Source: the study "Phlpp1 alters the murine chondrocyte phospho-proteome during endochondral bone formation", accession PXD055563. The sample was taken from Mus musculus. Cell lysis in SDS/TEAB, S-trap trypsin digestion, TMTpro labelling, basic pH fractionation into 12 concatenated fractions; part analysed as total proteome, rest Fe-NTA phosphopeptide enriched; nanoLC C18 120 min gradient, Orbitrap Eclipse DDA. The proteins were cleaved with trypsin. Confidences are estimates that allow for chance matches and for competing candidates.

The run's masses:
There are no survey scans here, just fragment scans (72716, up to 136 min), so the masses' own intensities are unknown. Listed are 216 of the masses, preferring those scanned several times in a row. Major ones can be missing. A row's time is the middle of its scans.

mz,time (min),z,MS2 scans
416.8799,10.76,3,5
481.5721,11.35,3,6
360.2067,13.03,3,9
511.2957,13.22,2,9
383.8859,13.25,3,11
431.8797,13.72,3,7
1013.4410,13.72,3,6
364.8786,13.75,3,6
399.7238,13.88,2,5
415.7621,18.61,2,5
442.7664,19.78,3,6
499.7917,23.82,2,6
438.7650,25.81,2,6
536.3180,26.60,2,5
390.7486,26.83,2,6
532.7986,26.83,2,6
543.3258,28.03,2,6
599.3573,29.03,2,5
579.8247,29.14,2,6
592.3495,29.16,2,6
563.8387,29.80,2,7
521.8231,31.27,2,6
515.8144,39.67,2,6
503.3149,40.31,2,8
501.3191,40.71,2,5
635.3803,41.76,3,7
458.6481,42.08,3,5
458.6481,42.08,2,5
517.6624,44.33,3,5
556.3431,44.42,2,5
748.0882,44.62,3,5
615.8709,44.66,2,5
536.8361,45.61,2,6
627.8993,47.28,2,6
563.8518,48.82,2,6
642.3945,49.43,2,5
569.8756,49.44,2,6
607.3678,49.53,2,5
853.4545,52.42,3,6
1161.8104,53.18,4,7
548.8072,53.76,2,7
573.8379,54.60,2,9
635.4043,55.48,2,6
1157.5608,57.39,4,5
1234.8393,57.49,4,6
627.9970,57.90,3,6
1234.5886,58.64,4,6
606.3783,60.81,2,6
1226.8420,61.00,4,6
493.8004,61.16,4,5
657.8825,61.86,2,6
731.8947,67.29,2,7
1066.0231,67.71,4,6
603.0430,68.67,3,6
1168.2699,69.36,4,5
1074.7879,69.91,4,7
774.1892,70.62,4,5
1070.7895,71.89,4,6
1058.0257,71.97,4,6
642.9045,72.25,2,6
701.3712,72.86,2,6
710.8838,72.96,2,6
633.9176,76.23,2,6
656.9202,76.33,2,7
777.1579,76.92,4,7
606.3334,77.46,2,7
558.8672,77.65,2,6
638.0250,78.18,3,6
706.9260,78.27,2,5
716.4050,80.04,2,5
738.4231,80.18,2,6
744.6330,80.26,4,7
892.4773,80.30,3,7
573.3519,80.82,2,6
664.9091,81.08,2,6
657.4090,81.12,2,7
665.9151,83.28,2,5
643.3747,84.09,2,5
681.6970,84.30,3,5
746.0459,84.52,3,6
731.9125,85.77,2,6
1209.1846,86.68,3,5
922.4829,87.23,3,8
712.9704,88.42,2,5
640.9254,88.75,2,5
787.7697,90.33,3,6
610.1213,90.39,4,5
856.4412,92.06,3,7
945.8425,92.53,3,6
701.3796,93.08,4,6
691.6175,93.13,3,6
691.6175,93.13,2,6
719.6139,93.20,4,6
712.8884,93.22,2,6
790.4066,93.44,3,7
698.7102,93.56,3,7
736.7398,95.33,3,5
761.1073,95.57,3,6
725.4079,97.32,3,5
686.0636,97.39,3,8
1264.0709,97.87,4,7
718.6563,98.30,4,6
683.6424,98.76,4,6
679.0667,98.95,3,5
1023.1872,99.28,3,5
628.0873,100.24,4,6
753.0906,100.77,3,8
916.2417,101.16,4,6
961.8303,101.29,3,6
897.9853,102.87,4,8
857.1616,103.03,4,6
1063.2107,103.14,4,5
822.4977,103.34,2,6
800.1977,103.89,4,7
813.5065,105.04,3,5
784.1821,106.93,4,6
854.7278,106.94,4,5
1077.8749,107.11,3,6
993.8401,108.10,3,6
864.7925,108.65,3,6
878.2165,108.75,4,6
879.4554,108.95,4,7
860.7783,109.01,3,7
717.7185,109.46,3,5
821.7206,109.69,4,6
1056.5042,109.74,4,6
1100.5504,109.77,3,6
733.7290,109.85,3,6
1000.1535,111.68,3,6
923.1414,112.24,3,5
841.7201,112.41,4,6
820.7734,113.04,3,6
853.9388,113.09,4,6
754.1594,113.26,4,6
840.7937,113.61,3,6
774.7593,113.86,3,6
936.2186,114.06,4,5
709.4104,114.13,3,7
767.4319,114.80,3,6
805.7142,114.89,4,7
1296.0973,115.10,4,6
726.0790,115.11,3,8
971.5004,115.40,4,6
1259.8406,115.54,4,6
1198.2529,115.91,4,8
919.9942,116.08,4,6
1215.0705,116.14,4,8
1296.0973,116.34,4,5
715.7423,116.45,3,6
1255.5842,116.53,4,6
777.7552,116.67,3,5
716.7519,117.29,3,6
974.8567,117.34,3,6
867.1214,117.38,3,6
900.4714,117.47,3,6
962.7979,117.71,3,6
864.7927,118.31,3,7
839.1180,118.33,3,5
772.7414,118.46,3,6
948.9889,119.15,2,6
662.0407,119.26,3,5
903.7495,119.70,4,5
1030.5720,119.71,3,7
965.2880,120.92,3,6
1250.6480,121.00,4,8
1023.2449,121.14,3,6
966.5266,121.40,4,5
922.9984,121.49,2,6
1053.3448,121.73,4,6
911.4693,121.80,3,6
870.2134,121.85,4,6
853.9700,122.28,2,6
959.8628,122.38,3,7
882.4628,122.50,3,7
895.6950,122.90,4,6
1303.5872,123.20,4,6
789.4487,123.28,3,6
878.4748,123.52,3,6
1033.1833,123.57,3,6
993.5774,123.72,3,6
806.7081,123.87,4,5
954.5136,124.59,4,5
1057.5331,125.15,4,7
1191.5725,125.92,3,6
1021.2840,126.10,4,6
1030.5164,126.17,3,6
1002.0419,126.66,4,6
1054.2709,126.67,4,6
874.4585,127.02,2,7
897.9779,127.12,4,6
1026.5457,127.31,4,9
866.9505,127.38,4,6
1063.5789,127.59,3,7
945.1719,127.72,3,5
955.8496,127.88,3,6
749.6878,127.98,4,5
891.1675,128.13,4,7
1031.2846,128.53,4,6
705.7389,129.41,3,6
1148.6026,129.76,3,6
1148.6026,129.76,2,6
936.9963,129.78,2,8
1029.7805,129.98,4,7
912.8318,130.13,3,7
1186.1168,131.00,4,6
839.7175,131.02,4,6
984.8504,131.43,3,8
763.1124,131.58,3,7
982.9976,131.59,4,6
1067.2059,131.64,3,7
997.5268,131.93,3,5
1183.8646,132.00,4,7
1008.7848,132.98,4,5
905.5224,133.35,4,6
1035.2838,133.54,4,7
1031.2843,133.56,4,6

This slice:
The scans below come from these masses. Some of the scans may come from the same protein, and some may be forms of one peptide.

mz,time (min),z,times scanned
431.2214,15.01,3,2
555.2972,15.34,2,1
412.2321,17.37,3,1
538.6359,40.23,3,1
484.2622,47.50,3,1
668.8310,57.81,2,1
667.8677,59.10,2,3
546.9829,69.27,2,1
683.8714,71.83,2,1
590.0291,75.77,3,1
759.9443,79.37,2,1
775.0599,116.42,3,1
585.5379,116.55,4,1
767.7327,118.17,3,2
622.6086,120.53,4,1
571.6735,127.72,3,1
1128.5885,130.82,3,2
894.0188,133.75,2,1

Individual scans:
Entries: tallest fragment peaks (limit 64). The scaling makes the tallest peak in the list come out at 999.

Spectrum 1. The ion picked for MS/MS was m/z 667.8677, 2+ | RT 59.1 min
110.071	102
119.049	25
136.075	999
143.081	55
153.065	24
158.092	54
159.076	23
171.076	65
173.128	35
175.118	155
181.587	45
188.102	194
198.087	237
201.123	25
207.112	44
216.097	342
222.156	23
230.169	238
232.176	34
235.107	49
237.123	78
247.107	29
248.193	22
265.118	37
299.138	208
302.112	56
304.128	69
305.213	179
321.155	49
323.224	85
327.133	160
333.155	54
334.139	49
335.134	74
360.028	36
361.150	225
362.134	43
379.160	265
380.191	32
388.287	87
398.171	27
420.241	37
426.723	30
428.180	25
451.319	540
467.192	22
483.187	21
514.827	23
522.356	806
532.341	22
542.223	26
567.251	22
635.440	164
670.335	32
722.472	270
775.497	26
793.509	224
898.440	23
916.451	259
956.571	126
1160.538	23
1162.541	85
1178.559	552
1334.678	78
Possible sequences:
1) NTYYASIAK[+304.2071] (99%)
Source protein: Medium-chain specific acyl-CoA dehydrogenase, mitochondrial (Acadm, P45952)
Matched peaks: 136.075 (Y immonium), 159.076 (internal AS), 173.128 (internal SI-CO), 188.102 (a2), 198.087 (b2-H2O), 201.123 (internal SI), 207.112 (internal YA-CO), 216.097 (b2), 235.107 (internal YA), 237.123 (internal TY-CO), 247.107 (internal TY-H2O), 265.118 (internal TY), 299.138 (internal YY-CO), 305.213 (intact tag), 327.133 (internal YY), 361.150 (b3-H2O), 362.134 (b3-NH3), 379.160 (b3), 398.171 (internal YYA), 428.180 (internal TYY), 451.319 (y1), 522.356 (y2), 542.223 (b4), 635.440 (y3), 722.472 (y4), 775.497 (y5-H2O), 793.509 (y5), 956.571 (y6)

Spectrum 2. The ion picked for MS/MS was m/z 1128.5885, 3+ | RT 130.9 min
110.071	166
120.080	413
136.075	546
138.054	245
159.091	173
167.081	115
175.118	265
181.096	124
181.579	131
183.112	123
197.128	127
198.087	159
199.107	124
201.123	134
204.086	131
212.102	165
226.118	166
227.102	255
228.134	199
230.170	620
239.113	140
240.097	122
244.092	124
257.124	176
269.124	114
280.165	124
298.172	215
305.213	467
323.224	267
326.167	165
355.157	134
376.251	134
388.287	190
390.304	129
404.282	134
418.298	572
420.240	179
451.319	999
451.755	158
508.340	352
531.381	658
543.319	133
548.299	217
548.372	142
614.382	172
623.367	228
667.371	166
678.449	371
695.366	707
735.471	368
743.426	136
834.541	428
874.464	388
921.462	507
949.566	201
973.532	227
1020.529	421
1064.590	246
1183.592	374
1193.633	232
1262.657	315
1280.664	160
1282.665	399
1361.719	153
Possible sequences:
1) [+304.2071]-LIFGVDDESVQQVAQSMGTVVMEYK[+304.2071] picked at isotope +2 (40%)
2) [+304.2071]-LIFGVDDESVQ[+0.9840]QVAQSMGTVVMEYK[+304.2071] picked at isotope +1 (20%)
3) [+304.2071]-LIFGVDDESVQQVAQ[+0.9840]SMGTVVMEYK[+304.2071] picked at isotope +1 (20%)
4) [+304.2071]-LIFGVDDESVQQ[+0.9840]VAQSMGTVVMEYK[+304.2071] picked at isotope +1 (20%)
Source protein: Immunity-related GTPase family M protein 1 (Irgm1, Q60766)
Matched peaks (best match): 120.080 (F immonium), 136.075 (Y immonium), 183.112 (internal TV-H2O), 201.123 (internal TV), 228.134 (internal VQ), 257.124 (internal QQ), 305.213 (intact tag), 390.304 (a1), 418.298 (b1), 451.319 (y1), 531.381 (b2), 614.382 (y2), 678.449 (b3), 735.471 (b4), 743.426 (y3), 834.541 (b5), 874.464 (y4), 949.566 (b6), 973.532 (y5), 1064.590 (b7), 1193.633 (b8), 1262.657 (b9-H2O), 1280.664 (b9), 1361.719 (y9)

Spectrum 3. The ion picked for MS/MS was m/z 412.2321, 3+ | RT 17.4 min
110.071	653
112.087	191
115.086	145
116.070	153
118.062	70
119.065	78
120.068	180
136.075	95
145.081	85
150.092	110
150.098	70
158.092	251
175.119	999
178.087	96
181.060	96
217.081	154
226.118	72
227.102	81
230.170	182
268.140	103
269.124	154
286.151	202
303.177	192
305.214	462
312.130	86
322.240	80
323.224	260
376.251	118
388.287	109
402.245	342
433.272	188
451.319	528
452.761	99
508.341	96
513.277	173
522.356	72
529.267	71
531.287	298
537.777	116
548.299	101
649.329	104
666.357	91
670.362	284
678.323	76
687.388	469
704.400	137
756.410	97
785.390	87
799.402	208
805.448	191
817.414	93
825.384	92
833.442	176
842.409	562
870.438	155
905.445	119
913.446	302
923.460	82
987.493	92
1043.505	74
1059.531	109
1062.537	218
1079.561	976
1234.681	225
Possible sequences:
1) [+304.2071]-AGDREVQR (99%)
Source protein: 26S proteasome regulatory subunit 6A (Psmc3, O88685)
Matched peaks: 112.087 (R-NH3 immonium), 158.092 (y1-NH3), 175.119 (y1), 286.151 (y2-NH3), 303.177 (y2), 305.214 (intact tag), 376.251 (b1), 402.245 (y3), 433.272 (b2), 513.277 (y4-H2O), 531.287 (y4), 548.299 (b3), 670.362 (y5-NH3), 687.388 (y5), 704.400 (b4), 785.390 (y6-NH3), 805.448 (a5), 833.442 (b5), 842.409 (y7-NH3), 1234.681 (precursor)

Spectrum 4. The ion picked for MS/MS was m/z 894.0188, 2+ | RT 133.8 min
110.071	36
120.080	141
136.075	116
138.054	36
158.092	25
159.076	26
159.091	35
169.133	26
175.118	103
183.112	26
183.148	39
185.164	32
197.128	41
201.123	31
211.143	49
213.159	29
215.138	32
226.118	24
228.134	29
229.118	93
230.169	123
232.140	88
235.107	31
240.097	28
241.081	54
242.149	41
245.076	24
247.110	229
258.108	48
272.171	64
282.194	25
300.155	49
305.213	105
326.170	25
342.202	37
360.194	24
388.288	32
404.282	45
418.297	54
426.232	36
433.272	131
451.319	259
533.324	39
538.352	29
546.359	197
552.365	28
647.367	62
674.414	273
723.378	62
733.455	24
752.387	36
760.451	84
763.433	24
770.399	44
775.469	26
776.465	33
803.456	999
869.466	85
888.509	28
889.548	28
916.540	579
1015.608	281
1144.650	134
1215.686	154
Possible sequences:
1) [+304.2071]-QIQELVEAIVLPM (99%)
Source protein: 26S proteasome regulatory subunit 6A (Psmc3, O88685)
Matched peaks: 183.148 (internal LP-CO), 185.164 (internal LV-CO), 201.123 (internal VE-CO), 211.143 (internal LP), 213.159 (internal LV), 229.118 (internal VE), 240.097 (internal QE-H2O), 242.149 (internal IQ), 247.110 (y2), 258.108 (internal QE), 300.155 (internal VEA), 305.213 (intact tag), 342.202 (internal ELV), 360.194 (y3), 433.272 (b1), 546.359 (b2), 674.414 (b3), 803.456 (b4), 916.540 (b5), 1015.608 (b6), 1144.650 (b7), 1215.686 (b8)

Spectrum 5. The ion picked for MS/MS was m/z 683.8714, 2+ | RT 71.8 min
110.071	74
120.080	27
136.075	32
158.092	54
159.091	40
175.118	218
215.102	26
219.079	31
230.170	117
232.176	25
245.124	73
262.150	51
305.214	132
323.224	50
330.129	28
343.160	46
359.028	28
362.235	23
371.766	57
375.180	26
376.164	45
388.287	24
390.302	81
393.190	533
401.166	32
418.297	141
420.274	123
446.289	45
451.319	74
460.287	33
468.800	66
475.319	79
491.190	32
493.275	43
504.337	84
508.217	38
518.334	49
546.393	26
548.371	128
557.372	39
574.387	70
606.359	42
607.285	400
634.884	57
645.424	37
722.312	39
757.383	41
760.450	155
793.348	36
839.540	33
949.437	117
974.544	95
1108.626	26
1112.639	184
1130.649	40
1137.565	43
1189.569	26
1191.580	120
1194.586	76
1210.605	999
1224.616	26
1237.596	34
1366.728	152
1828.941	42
Possible sequences:
1) [+304.2071]-IGVADVDMSR (99%)
Source protein: SPRY domain-containing protein 4 (Spryd4, Q91WK1)
Matched peaks: 158.092 (y1-NH3), 175.118 (y1), 215.102 (internal DV), 219.079 (internal MS), 245.124 (y2-NH3), 262.150 (y2), 305.214 (intact tag), 330.129 (internal DVD), 343.160 (internal GVAD), 375.180 (y3-H2O), 376.164 (y3-NH3), 390.302 (a1), 393.190 (y3), 401.166 (internal ADVD), 418.297 (b1), 475.319 (b2), 491.190 (y4-NH3), 508.217 (y4), 546.393 (a3), 574.387 (b3), 607.285 (y5), 645.424 (b4), 722.312 (y6), 760.450 (b5), 793.348 (y7), 949.437 (y9), 974.544 (b7), 1366.728 (precursor)

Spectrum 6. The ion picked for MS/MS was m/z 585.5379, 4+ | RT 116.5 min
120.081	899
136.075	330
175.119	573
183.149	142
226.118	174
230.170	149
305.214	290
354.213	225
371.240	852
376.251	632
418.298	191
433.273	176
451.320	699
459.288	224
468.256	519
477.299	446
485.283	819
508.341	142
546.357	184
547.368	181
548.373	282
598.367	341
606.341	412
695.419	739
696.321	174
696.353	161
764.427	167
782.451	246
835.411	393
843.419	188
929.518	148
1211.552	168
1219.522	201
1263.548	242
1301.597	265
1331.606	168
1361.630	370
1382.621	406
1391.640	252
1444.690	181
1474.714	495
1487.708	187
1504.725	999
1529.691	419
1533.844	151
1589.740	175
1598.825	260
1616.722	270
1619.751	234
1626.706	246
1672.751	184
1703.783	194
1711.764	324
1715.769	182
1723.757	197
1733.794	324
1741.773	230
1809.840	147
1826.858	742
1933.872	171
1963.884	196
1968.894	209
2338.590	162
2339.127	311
Possible sequences: unidentified

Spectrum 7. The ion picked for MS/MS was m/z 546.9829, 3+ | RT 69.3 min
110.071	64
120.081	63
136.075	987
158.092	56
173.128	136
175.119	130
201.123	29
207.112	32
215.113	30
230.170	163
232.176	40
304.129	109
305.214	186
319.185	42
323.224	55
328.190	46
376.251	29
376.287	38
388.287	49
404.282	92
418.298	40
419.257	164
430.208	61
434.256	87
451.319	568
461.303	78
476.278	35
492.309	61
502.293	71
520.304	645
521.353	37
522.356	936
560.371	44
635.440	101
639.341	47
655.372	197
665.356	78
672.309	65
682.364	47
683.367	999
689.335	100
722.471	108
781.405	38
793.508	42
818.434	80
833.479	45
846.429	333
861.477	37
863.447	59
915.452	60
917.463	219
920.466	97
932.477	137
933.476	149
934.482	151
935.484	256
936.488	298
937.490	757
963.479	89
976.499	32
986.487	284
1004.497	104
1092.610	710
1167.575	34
Relative to scan 1, this peptide measures about 304.21 Da heavier. Shared peaks include that scan's y1, y2, y3, y4 and y5. Shifted by that mass: that scan's b2 to 520.304, b3 to 683.367, b4 to 846.429.
Possible sequences:
1) [+304.2071]-NTYYASIAK[+304.2071] (99%)
Source protein: Medium-chain specific acyl-CoA dehydrogenase, mitochondrial (Acadm, P45952)
Matched peaks: 136.075 (Y immonium), 173.128 (internal SI-CO), 201.123 (internal SI), 305.214 (intact tag), 419.257 (b1), 451.319 (y1), 492.309 (a2), 502.293 (b2-H2O), 520.304 (b2), 522.356 (y2), 635.440 (y3), 655.372 (a3), 665.356 (b3-H2O), 683.367 (b3), 722.471 (y4), 793.508 (y5), 818.434 (a4), 846.429 (b4), 917.463 (b5), 976.499 (a6), 986.487 (b6-H2O), 1004.497 (b6)

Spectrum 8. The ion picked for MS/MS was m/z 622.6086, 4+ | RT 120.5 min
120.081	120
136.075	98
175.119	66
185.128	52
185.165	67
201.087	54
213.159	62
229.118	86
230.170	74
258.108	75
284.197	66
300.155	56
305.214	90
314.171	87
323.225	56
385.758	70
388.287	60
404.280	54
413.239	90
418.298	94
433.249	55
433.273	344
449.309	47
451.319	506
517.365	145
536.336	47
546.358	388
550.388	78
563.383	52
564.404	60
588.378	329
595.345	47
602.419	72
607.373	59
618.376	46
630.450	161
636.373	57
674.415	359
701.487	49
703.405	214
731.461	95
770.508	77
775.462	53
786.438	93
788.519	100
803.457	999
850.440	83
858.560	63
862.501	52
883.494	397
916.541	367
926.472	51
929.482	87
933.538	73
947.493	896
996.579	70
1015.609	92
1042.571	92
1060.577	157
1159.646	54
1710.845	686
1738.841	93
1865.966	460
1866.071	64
Relative to scan 4, this peptide measures about 700.38 Da heavier. Recurring here: scan 4's b1, b2, b3, b4, b5 and b6. Moved by the same mass: that scan's y2 to 947.493 (y5 here), y3 to 1060.577 (y6 here).
Possible sequences:
1) [+304.2071]-QIQELVEAIVLPM[+15.9949]N[+0.9840]HK[+304.2071] (95%)
Source protein: 26S proteasome regulatory subunit 6A (Psmc3, O88685)
Matched peaks: 185.128 (internal AI), 185.165 (internal LV-CO), 201.087 (internal EA), 213.159 (internal LV), 229.118 (internal VE), 258.108 (internal QE), 284.197 (internal AIV), 300.155 (internal VEA), 305.214 (intact tag), 314.171 (internal EAI), 413.239 (internal LVEA), 433.273 (b1), 451.319 (y1), 546.358 (b2), 588.378 (y2), 674.415 (b3), 703.405 (y3), 775.462 (a4), 786.438 (y11^2+), 803.457 (b4), 850.440 (y4), 883.494 (y5-CH4SO), 916.541 (b5), 947.493 (y5), 996.579 (y6-CH4SO), 1015.609 (b6), 1060.577 (y6), 1159.646 (y7)

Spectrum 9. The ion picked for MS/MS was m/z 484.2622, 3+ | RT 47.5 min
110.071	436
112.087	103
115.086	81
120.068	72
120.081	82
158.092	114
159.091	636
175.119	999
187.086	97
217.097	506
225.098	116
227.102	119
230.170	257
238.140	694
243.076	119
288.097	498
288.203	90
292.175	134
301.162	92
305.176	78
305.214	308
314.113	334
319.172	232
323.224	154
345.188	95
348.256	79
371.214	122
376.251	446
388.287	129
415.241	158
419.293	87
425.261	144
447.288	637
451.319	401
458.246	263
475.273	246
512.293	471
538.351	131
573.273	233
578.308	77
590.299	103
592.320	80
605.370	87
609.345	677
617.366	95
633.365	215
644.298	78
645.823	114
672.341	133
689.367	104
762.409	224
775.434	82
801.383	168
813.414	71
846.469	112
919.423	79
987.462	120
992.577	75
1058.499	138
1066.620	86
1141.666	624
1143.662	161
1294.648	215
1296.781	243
Possible sequences:
1) [+304.2071]-AAWEVDSGRR (99%)
Source protein: Medium-chain specific acyl-CoA dehydrogenase, mitochondrial (Acadm, P45952)
Matched peaks: 112.087 (R-NH3 immonium), 158.092 (y1-NH3), 159.091 (W immonium), 175.119 (y1), 238.140 (y4^2+), 301.162 (internal SGR), 305.214 (intact tag), 345.188 (y6^2+), 348.256 (a1), 371.214 (y3-NH3), 376.251 (b1), 419.293 (a2), 447.288 (b2), 458.246 (y4-NH3), 475.273 (y4), 573.273 (y5-NH3), 590.299 (y5), 605.370 (a3), 633.365 (b3), 672.341 (y6-NH3), 689.367 (y6), 762.409 (b4), 801.383 (y7-NH3), 987.462 (y8-NH3), 1058.499 (y9-NH3)

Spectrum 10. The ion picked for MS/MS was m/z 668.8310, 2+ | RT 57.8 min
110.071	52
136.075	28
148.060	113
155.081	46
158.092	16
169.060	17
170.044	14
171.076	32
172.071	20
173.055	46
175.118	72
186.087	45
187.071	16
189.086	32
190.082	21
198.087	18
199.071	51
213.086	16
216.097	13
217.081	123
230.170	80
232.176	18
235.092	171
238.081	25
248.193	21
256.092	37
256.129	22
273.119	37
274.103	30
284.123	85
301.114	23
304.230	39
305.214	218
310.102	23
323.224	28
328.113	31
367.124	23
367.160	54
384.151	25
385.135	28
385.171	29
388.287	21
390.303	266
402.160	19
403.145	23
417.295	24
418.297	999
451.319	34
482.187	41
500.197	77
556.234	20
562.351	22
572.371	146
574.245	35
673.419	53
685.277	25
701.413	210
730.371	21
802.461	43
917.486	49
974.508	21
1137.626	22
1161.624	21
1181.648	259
Possible sequences:
1) [+304.2071]-LPGETDGQSE (99%)
Source protein: Lysophospholipase-like protein 1 (Lyplal1, Q3UFF7)
Matched peaks: 148.060 (y1), 155.081 (internal PG), 158.092 (internal GQ-CO), 169.060 (internal GE-H2O), 173.055 (internal DG), 186.087 (internal GQ), 187.071 (internal GE), 198.087 (internal QS-H2O), 216.097 (internal QS), 217.081 (y2-H2O), 235.092 (y2), 256.092 (internal TDG-H2O), 273.119 (internal GQS), 274.103 (internal TDG), 284.123 (internal PGE), 301.114 (internal DGQ), 305.214 (intact tag), 385.171 (internal PGET), 390.303 (a1), 402.160 (y4-H2O), 403.145 (y4-NH3), 418.297 (b1), 500.197 (internal PGETD), 572.371 (b3), 673.419 (a4), 701.413 (b4), 802.461 (b5), 917.486 (b6), 974.508 (b7)

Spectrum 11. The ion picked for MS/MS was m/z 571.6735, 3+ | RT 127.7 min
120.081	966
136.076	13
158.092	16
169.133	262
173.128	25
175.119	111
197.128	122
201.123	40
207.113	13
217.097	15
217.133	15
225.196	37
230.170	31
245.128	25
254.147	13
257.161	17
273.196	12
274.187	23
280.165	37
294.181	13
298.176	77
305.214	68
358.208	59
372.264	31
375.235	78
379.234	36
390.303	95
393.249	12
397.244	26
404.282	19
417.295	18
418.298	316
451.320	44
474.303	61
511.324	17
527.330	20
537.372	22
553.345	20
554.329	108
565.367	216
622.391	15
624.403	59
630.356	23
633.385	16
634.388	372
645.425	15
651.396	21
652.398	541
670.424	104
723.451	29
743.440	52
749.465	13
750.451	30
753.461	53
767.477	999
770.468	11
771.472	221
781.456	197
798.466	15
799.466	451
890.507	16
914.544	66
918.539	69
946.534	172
Possible sequences:
1) [+304.2071]-IFSFFPVPVTVR (99%)
Source protein: Mineralization regulator ANKH (Ankh, Q9JHZ2)
Matched peaks: 120.081 (F immonium), 158.092 (y1-NH3), 169.133 (internal PV-CO), 173.128 (internal VT-CO), 175.119 (y1), 197.128 (internal PV), 201.123 (internal VT), 217.133 (internal FP-CO), 245.128 (internal FP), 257.161 (y2-NH3), 274.187 (y2), 280.165 (internal PVT-H2O), 294.181 (internal PVP), 298.176 (internal PVT), 305.214 (intact tag), 358.208 (y3-NH3), 375.235 (y3), 390.303 (a1), 393.249 (internal PVPV), 397.244 (internal VPVT), 418.298 (b1), 474.303 (y4), 537.372 (a2), 553.345 (y5-H2O), 554.329 (y5-NH3), 565.367 (b2), 624.403 (a3), 634.388 (b3-H2O), 652.398 (b3), 670.424 (y6), 749.465 (y7-H2O), 750.451 (y7-NH3), 767.477 (y7), 771.472 (a4), 781.456 (b4-H2O), 799.466 (b4), 914.544 (y8), 918.539 (a5), 946.534 (b5)

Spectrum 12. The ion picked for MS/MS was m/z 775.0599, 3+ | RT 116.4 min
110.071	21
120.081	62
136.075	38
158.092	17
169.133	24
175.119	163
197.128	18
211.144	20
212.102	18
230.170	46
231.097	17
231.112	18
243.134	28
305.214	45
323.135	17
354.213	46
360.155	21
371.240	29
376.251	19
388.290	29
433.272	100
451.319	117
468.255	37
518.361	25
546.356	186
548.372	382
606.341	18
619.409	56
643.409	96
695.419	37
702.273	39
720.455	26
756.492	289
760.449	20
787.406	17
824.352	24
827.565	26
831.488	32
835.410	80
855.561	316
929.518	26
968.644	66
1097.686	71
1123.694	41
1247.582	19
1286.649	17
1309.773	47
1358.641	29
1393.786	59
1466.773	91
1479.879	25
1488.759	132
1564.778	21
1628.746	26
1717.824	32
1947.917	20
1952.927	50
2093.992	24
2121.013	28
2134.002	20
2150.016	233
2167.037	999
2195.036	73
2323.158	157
Possible sequences:
1) [+304.2071]-ATENDIYNFFSPLNPVR + a sodium ion in place of a proton (+21.982 Da) (site open) (40%)
Source protein: Heterogeneous nuclear ribonucleoprotein F (Hnrnpf, Q9Z2X1) (or a close relative), if the peptide is right
Matched peaks: 120.081 (F immonium), 136.075 (Y immonium), 158.092 (y1-NH3), 175.119 (y1), 305.214 (intact tag), 354.213 (y3-NH3), 371.240 (y3), 376.251 (b1), 468.255 (y4-NH3), 606.341 (b3), 695.419 (y6), 929.518 (y8), 1247.582 (b8), 1466.773 (y12), 1628.746 (b11), 1717.824 (y14), 1947.917 (y16), 1952.927 (b14), 2323.158 (precursor)

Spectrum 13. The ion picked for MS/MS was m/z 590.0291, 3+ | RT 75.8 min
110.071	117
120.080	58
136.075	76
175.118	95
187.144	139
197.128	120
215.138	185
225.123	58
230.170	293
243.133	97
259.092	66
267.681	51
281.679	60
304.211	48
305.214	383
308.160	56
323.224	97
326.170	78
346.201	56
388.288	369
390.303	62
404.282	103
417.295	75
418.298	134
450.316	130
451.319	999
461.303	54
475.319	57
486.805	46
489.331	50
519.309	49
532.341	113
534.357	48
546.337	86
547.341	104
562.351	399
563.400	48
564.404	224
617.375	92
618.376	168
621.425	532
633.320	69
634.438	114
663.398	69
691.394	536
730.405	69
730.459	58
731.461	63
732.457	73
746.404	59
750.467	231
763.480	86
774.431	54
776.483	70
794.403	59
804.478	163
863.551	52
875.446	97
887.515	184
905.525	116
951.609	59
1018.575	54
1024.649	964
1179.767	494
Possible sequences:
1) K[+304.2071]EELTLEGIK[+304.2071] (98%)
Source protein: Eukaryotic initiation factor 4A-II (Eif4a2, P10630)
Matched peaks: 281.679 (b2^2+), 305.214 (intact tag), 346.201 (b3^2+), 451.319 (y1), 534.357 (a2), 562.351 (b2), 564.404 (y2), 621.425 (y3), 663.398 (a3), 691.394 (b3), 732.457 (y4-H2O), 750.467 (y4), 776.483 (a4), 804.478 (b4), 863.551 (y5), 887.515 (b5-H2O), 905.525 (b5)

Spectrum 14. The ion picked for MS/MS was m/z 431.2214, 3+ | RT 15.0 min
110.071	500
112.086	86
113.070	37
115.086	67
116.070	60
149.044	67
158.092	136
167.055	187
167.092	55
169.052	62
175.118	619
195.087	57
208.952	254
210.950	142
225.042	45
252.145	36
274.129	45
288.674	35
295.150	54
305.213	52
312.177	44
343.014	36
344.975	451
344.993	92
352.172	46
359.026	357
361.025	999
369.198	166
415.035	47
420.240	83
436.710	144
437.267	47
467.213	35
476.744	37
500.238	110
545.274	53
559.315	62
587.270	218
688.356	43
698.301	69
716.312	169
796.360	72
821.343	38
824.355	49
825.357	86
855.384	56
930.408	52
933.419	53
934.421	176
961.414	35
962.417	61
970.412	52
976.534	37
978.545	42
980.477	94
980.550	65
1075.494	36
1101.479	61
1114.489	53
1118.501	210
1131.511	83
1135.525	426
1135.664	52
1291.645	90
Possible sequences:
1) [+304.2071]-DRESMGHR (99%)
Source protein: Heterogeneous nuclear ribonucleoprotein F (Hnrnpf, Q9Z2X1)
Matched peaks: 110.071 (H immonium), 112.086 (R-NH3 immonium), 158.092 (y1-NH3), 175.118 (y1), 288.674 (b2^2+), 295.150 (y2-NH3), 305.213 (intact tag), 312.177 (y2), 352.172 (y3-NH3), 369.198 (y3), 420.240 (b1), 436.710 (y7^2+), 500.238 (y4), 559.315 (b2-NH3), 587.270 (y5), 688.356 (b3-NH3), 698.301 (y6-H2O), 716.312 (y6), 855.384 (y7-NH3), 980.477 (b6), 1291.645 (precursor)

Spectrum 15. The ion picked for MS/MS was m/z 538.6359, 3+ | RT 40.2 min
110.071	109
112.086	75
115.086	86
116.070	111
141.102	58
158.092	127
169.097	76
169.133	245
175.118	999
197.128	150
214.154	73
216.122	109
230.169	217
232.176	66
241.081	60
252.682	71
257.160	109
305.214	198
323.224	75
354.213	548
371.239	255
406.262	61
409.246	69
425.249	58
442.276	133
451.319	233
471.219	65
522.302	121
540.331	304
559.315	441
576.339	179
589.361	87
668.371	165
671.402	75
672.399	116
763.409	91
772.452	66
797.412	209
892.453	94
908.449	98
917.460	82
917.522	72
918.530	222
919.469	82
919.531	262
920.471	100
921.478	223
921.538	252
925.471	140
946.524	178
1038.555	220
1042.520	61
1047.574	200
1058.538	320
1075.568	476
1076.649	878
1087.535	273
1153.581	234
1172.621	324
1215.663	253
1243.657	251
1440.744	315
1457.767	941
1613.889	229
Possible sequences:
1) [+304.2071]-RDLQEEPAPVR (99%)
Source protein: Leucine-rich PPR motif-containing protein, mitochondrial (Lrpprc, Q6PB66)
Matched peaks: 112.086 (R-NH3 immonium), 141.102 (internal PA-CO), 158.092 (y1-NH3), 169.097 (internal PA), 169.133 (internal PV-CO), 175.118 (y1), 197.128 (internal PV), 257.160 (y2-NH3), 305.214 (intact tag), 354.213 (y3-NH3), 371.239 (y3), 409.246 (b4^2+), 425.249 (y4-NH3), 442.276 (y4), 522.302 (y5-NH3), 559.315 (b2-NH3), 576.339 (b2), 668.371 (y6), 672.399 (b3-NH3), 797.412 (y7), 908.449 (y8-NH3), 918.530 (a5), 925.471 (y8), 946.524 (b5), 1038.555 (y9), 1047.574 (a6), 1058.538 (b6-NH3), 1075.568 (b6), 1153.581 (y10), 1172.621 (b7), 1215.663 (a8), 1243.657 (b8), 1613.889 (precursor)

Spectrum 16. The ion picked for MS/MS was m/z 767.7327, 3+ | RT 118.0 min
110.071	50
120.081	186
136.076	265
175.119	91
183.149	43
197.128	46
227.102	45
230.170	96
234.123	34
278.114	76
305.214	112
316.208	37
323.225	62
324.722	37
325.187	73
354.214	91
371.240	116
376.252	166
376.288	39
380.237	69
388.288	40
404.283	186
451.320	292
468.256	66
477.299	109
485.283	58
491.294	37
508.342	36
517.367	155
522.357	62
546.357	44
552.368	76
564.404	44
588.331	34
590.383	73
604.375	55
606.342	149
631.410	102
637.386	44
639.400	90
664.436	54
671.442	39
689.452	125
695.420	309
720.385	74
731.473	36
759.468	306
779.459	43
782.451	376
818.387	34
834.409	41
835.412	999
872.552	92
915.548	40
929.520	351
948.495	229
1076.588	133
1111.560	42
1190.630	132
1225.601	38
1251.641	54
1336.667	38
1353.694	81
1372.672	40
Possible sequences:
1) [+304.2071]-ATENDIYNFFSPLNPVR (99%)
Source protein: Heterogeneous nuclear ribonucleoprotein F (Hnrnpf, Q9Z2X1) (or a close relative)
Matched peaks: 120.081 (F immonium), 136.076 (Y immonium), 175.119 (y1), 197.128 (internal PV), 278.114 (internal YN), 305.214 (intact tag), 325.187 (internal PLN), 354.214 (y3-NH3), 371.240 (y3), 376.252 (b1), 468.256 (y4-NH3), 477.299 (b2), 485.283 (y4), 588.331 (b3-H2O), 606.342 (b3), 695.420 (y6), 720.385 (b4), 782.451 (y7), 818.387 (b5-NH3), 835.412 (b5), 929.520 (y8), 948.495 (b6), 1076.588 (y9), 1111.560 (b7), 1190.630 (y10), 1225.601 (b8), 1336.667 (y11-NH3), 1353.694 (y11), 1372.672 (b9)

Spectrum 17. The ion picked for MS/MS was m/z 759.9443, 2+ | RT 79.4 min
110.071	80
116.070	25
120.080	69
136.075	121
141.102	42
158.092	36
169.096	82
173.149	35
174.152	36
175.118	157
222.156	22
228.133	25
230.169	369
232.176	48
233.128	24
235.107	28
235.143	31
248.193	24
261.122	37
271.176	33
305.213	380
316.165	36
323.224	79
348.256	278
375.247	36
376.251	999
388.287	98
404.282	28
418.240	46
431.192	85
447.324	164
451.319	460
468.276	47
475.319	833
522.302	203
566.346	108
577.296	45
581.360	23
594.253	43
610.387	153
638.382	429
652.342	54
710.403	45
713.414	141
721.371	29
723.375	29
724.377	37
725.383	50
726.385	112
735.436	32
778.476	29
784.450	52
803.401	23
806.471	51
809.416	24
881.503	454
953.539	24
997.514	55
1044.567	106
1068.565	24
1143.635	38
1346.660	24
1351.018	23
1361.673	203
Possible sequences:
1) [+304.2071]-AVYPAFDK[+304.2071] (99%)
Source protein: Mineralization regulator ANKH (Ankh, Q9JHZ2)
Matched peaks: 120.080 (F immonium), 136.075 (Y immonium), 141.102 (internal PA-CO), 169.096 (internal PA), 233.128 (internal YP-CO), 261.122 (internal YP), 305.213 (intact tag), 316.165 (internal PAF), 348.256 (a1), 376.251 (b1), 431.192 (internal PAFD), 447.324 (a2), 451.319 (y1), 475.319 (b2), 566.346 (y2), 610.387 (a3), 638.382 (b3), 713.414 (y3), 735.436 (b4), 778.476 (a5), 784.450 (y4), 806.471 (b5), 881.503 (y5), 953.539 (b6), 1044.567 (y6), 1068.565 (b7), 1143.635 (y7)

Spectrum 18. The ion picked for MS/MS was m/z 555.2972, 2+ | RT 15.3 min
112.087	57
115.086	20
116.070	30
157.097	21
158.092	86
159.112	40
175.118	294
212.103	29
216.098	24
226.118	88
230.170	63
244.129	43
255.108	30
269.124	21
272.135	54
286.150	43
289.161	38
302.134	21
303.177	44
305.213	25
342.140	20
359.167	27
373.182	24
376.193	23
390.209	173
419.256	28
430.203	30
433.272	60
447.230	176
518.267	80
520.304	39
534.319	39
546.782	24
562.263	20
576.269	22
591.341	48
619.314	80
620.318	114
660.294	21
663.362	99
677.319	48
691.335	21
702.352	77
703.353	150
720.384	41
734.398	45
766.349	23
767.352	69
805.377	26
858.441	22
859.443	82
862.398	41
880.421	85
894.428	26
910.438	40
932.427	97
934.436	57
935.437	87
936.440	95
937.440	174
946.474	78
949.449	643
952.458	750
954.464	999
Possible sequences:
1) [+304.2071]-QTEASNR (99%)
Source protein: Melanoma-associated antigen D1 (Tro, Q6DIC6)
Matched peaks: 112.087 (R-NH3 immonium), 158.092 (y1-NH3), 175.118 (y1), 272.135 (y2-NH3), 289.161 (y2), 305.213 (intact tag), 359.167 (y3-NH3), 376.193 (y3), 430.203 (y4-NH3), 433.272 (b1), 447.230 (y4), 534.319 (b2), 546.782 (precursor-NH3^2+), 576.269 (y5), 660.294 (y6-NH3), 663.362 (b3), 677.319 (y6), 734.398 (b4)

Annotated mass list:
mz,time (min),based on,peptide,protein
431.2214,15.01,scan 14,[+304.2071]-DRESMGHR,Hnrnpf
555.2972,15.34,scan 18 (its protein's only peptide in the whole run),[+304.2071]-QTEASNR,Tro (rests on one peptide)
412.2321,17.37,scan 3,[+304.2071]-AGDREVQR,Psmc3
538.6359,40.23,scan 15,[+304.2071]-RDLQEEPAPVR,Lrpprc
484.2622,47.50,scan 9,[+304.2071]-AAWEVDSGRR,Acadm
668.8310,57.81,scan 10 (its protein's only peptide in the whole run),[+304.2071]-LPGETDGQSE,Lyplal1 (rests on one peptide)
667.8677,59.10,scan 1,NTYYASIAK[+304.2071],Acadm
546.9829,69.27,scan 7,[+304.2071]-NTYYASIAK[+304.2071],Acadm
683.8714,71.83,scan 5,[+304.2071]-IGVADVDMSR,Spryd4
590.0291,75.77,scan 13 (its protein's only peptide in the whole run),K[+304.2071]EELTLEGIK[+304.2071],Eif4a2 (rests on one peptide)
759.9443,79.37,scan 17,[+304.2071]-AVYPAFDK[+304.2071],Ankh
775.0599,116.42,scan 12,[+304.2071]-ATENDIYNFFSPLNPVR with a sodium ion in place of a proton (+21.982 Da) (unlocalised) (only a guess),"Hnrnpf (or a close relative), if the peptide is right"
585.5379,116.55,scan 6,no label,-
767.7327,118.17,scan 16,[+304.2071]-ATENDIYNFFSPLNPVR,Hnrnpf (or a close relative)
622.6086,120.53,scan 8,[+304.2071]-QIQELVEAIVLPM[+15.9949]N[+0.9840]HK[+304.2071],Psmc3
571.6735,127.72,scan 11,[+304.2071]-IFSFFPVPVTVR,Ankh
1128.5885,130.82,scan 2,[+304.2071]-LIFGVDDESVQQVAQSMGTVVMEYK[+304.2071] picked at isotope +2 (uncertain),Irgm1
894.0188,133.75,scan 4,[+304.2071]-QIQELVEAIVLPM,Psmc3

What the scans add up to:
- Scans 1, 7 and 9: 2 peptides of Medium-chain specific acyl-CoA dehydrogenase, mitochondrial (Acadm, P45952). These scans cover residues 340-358 of its 421 residues.
- Scans 3, 4 and 8: 3 peptides of 26S proteasome regulatory subunit 6A (Psmc3, O88685). These scans cover residues 197-212 and 304-311 of its 442 residues.
- Scans 11 and 17: 2 peptides of Mineralization regulator ANKH (Ankh, Q9JHZ2). These scans cover residues 298-305 and 373-384 of its 492 residues.
- Scans 14 and 16: 2 peptides of Heterogeneous nuclear ribonucleoprotein F (Hnrnpf, Q9Z2X1). These scans cover residues 74-81 and 300-316 of its 415 residues. 1 of the peptides could also come from a close relative. Scan 12 may belong here too.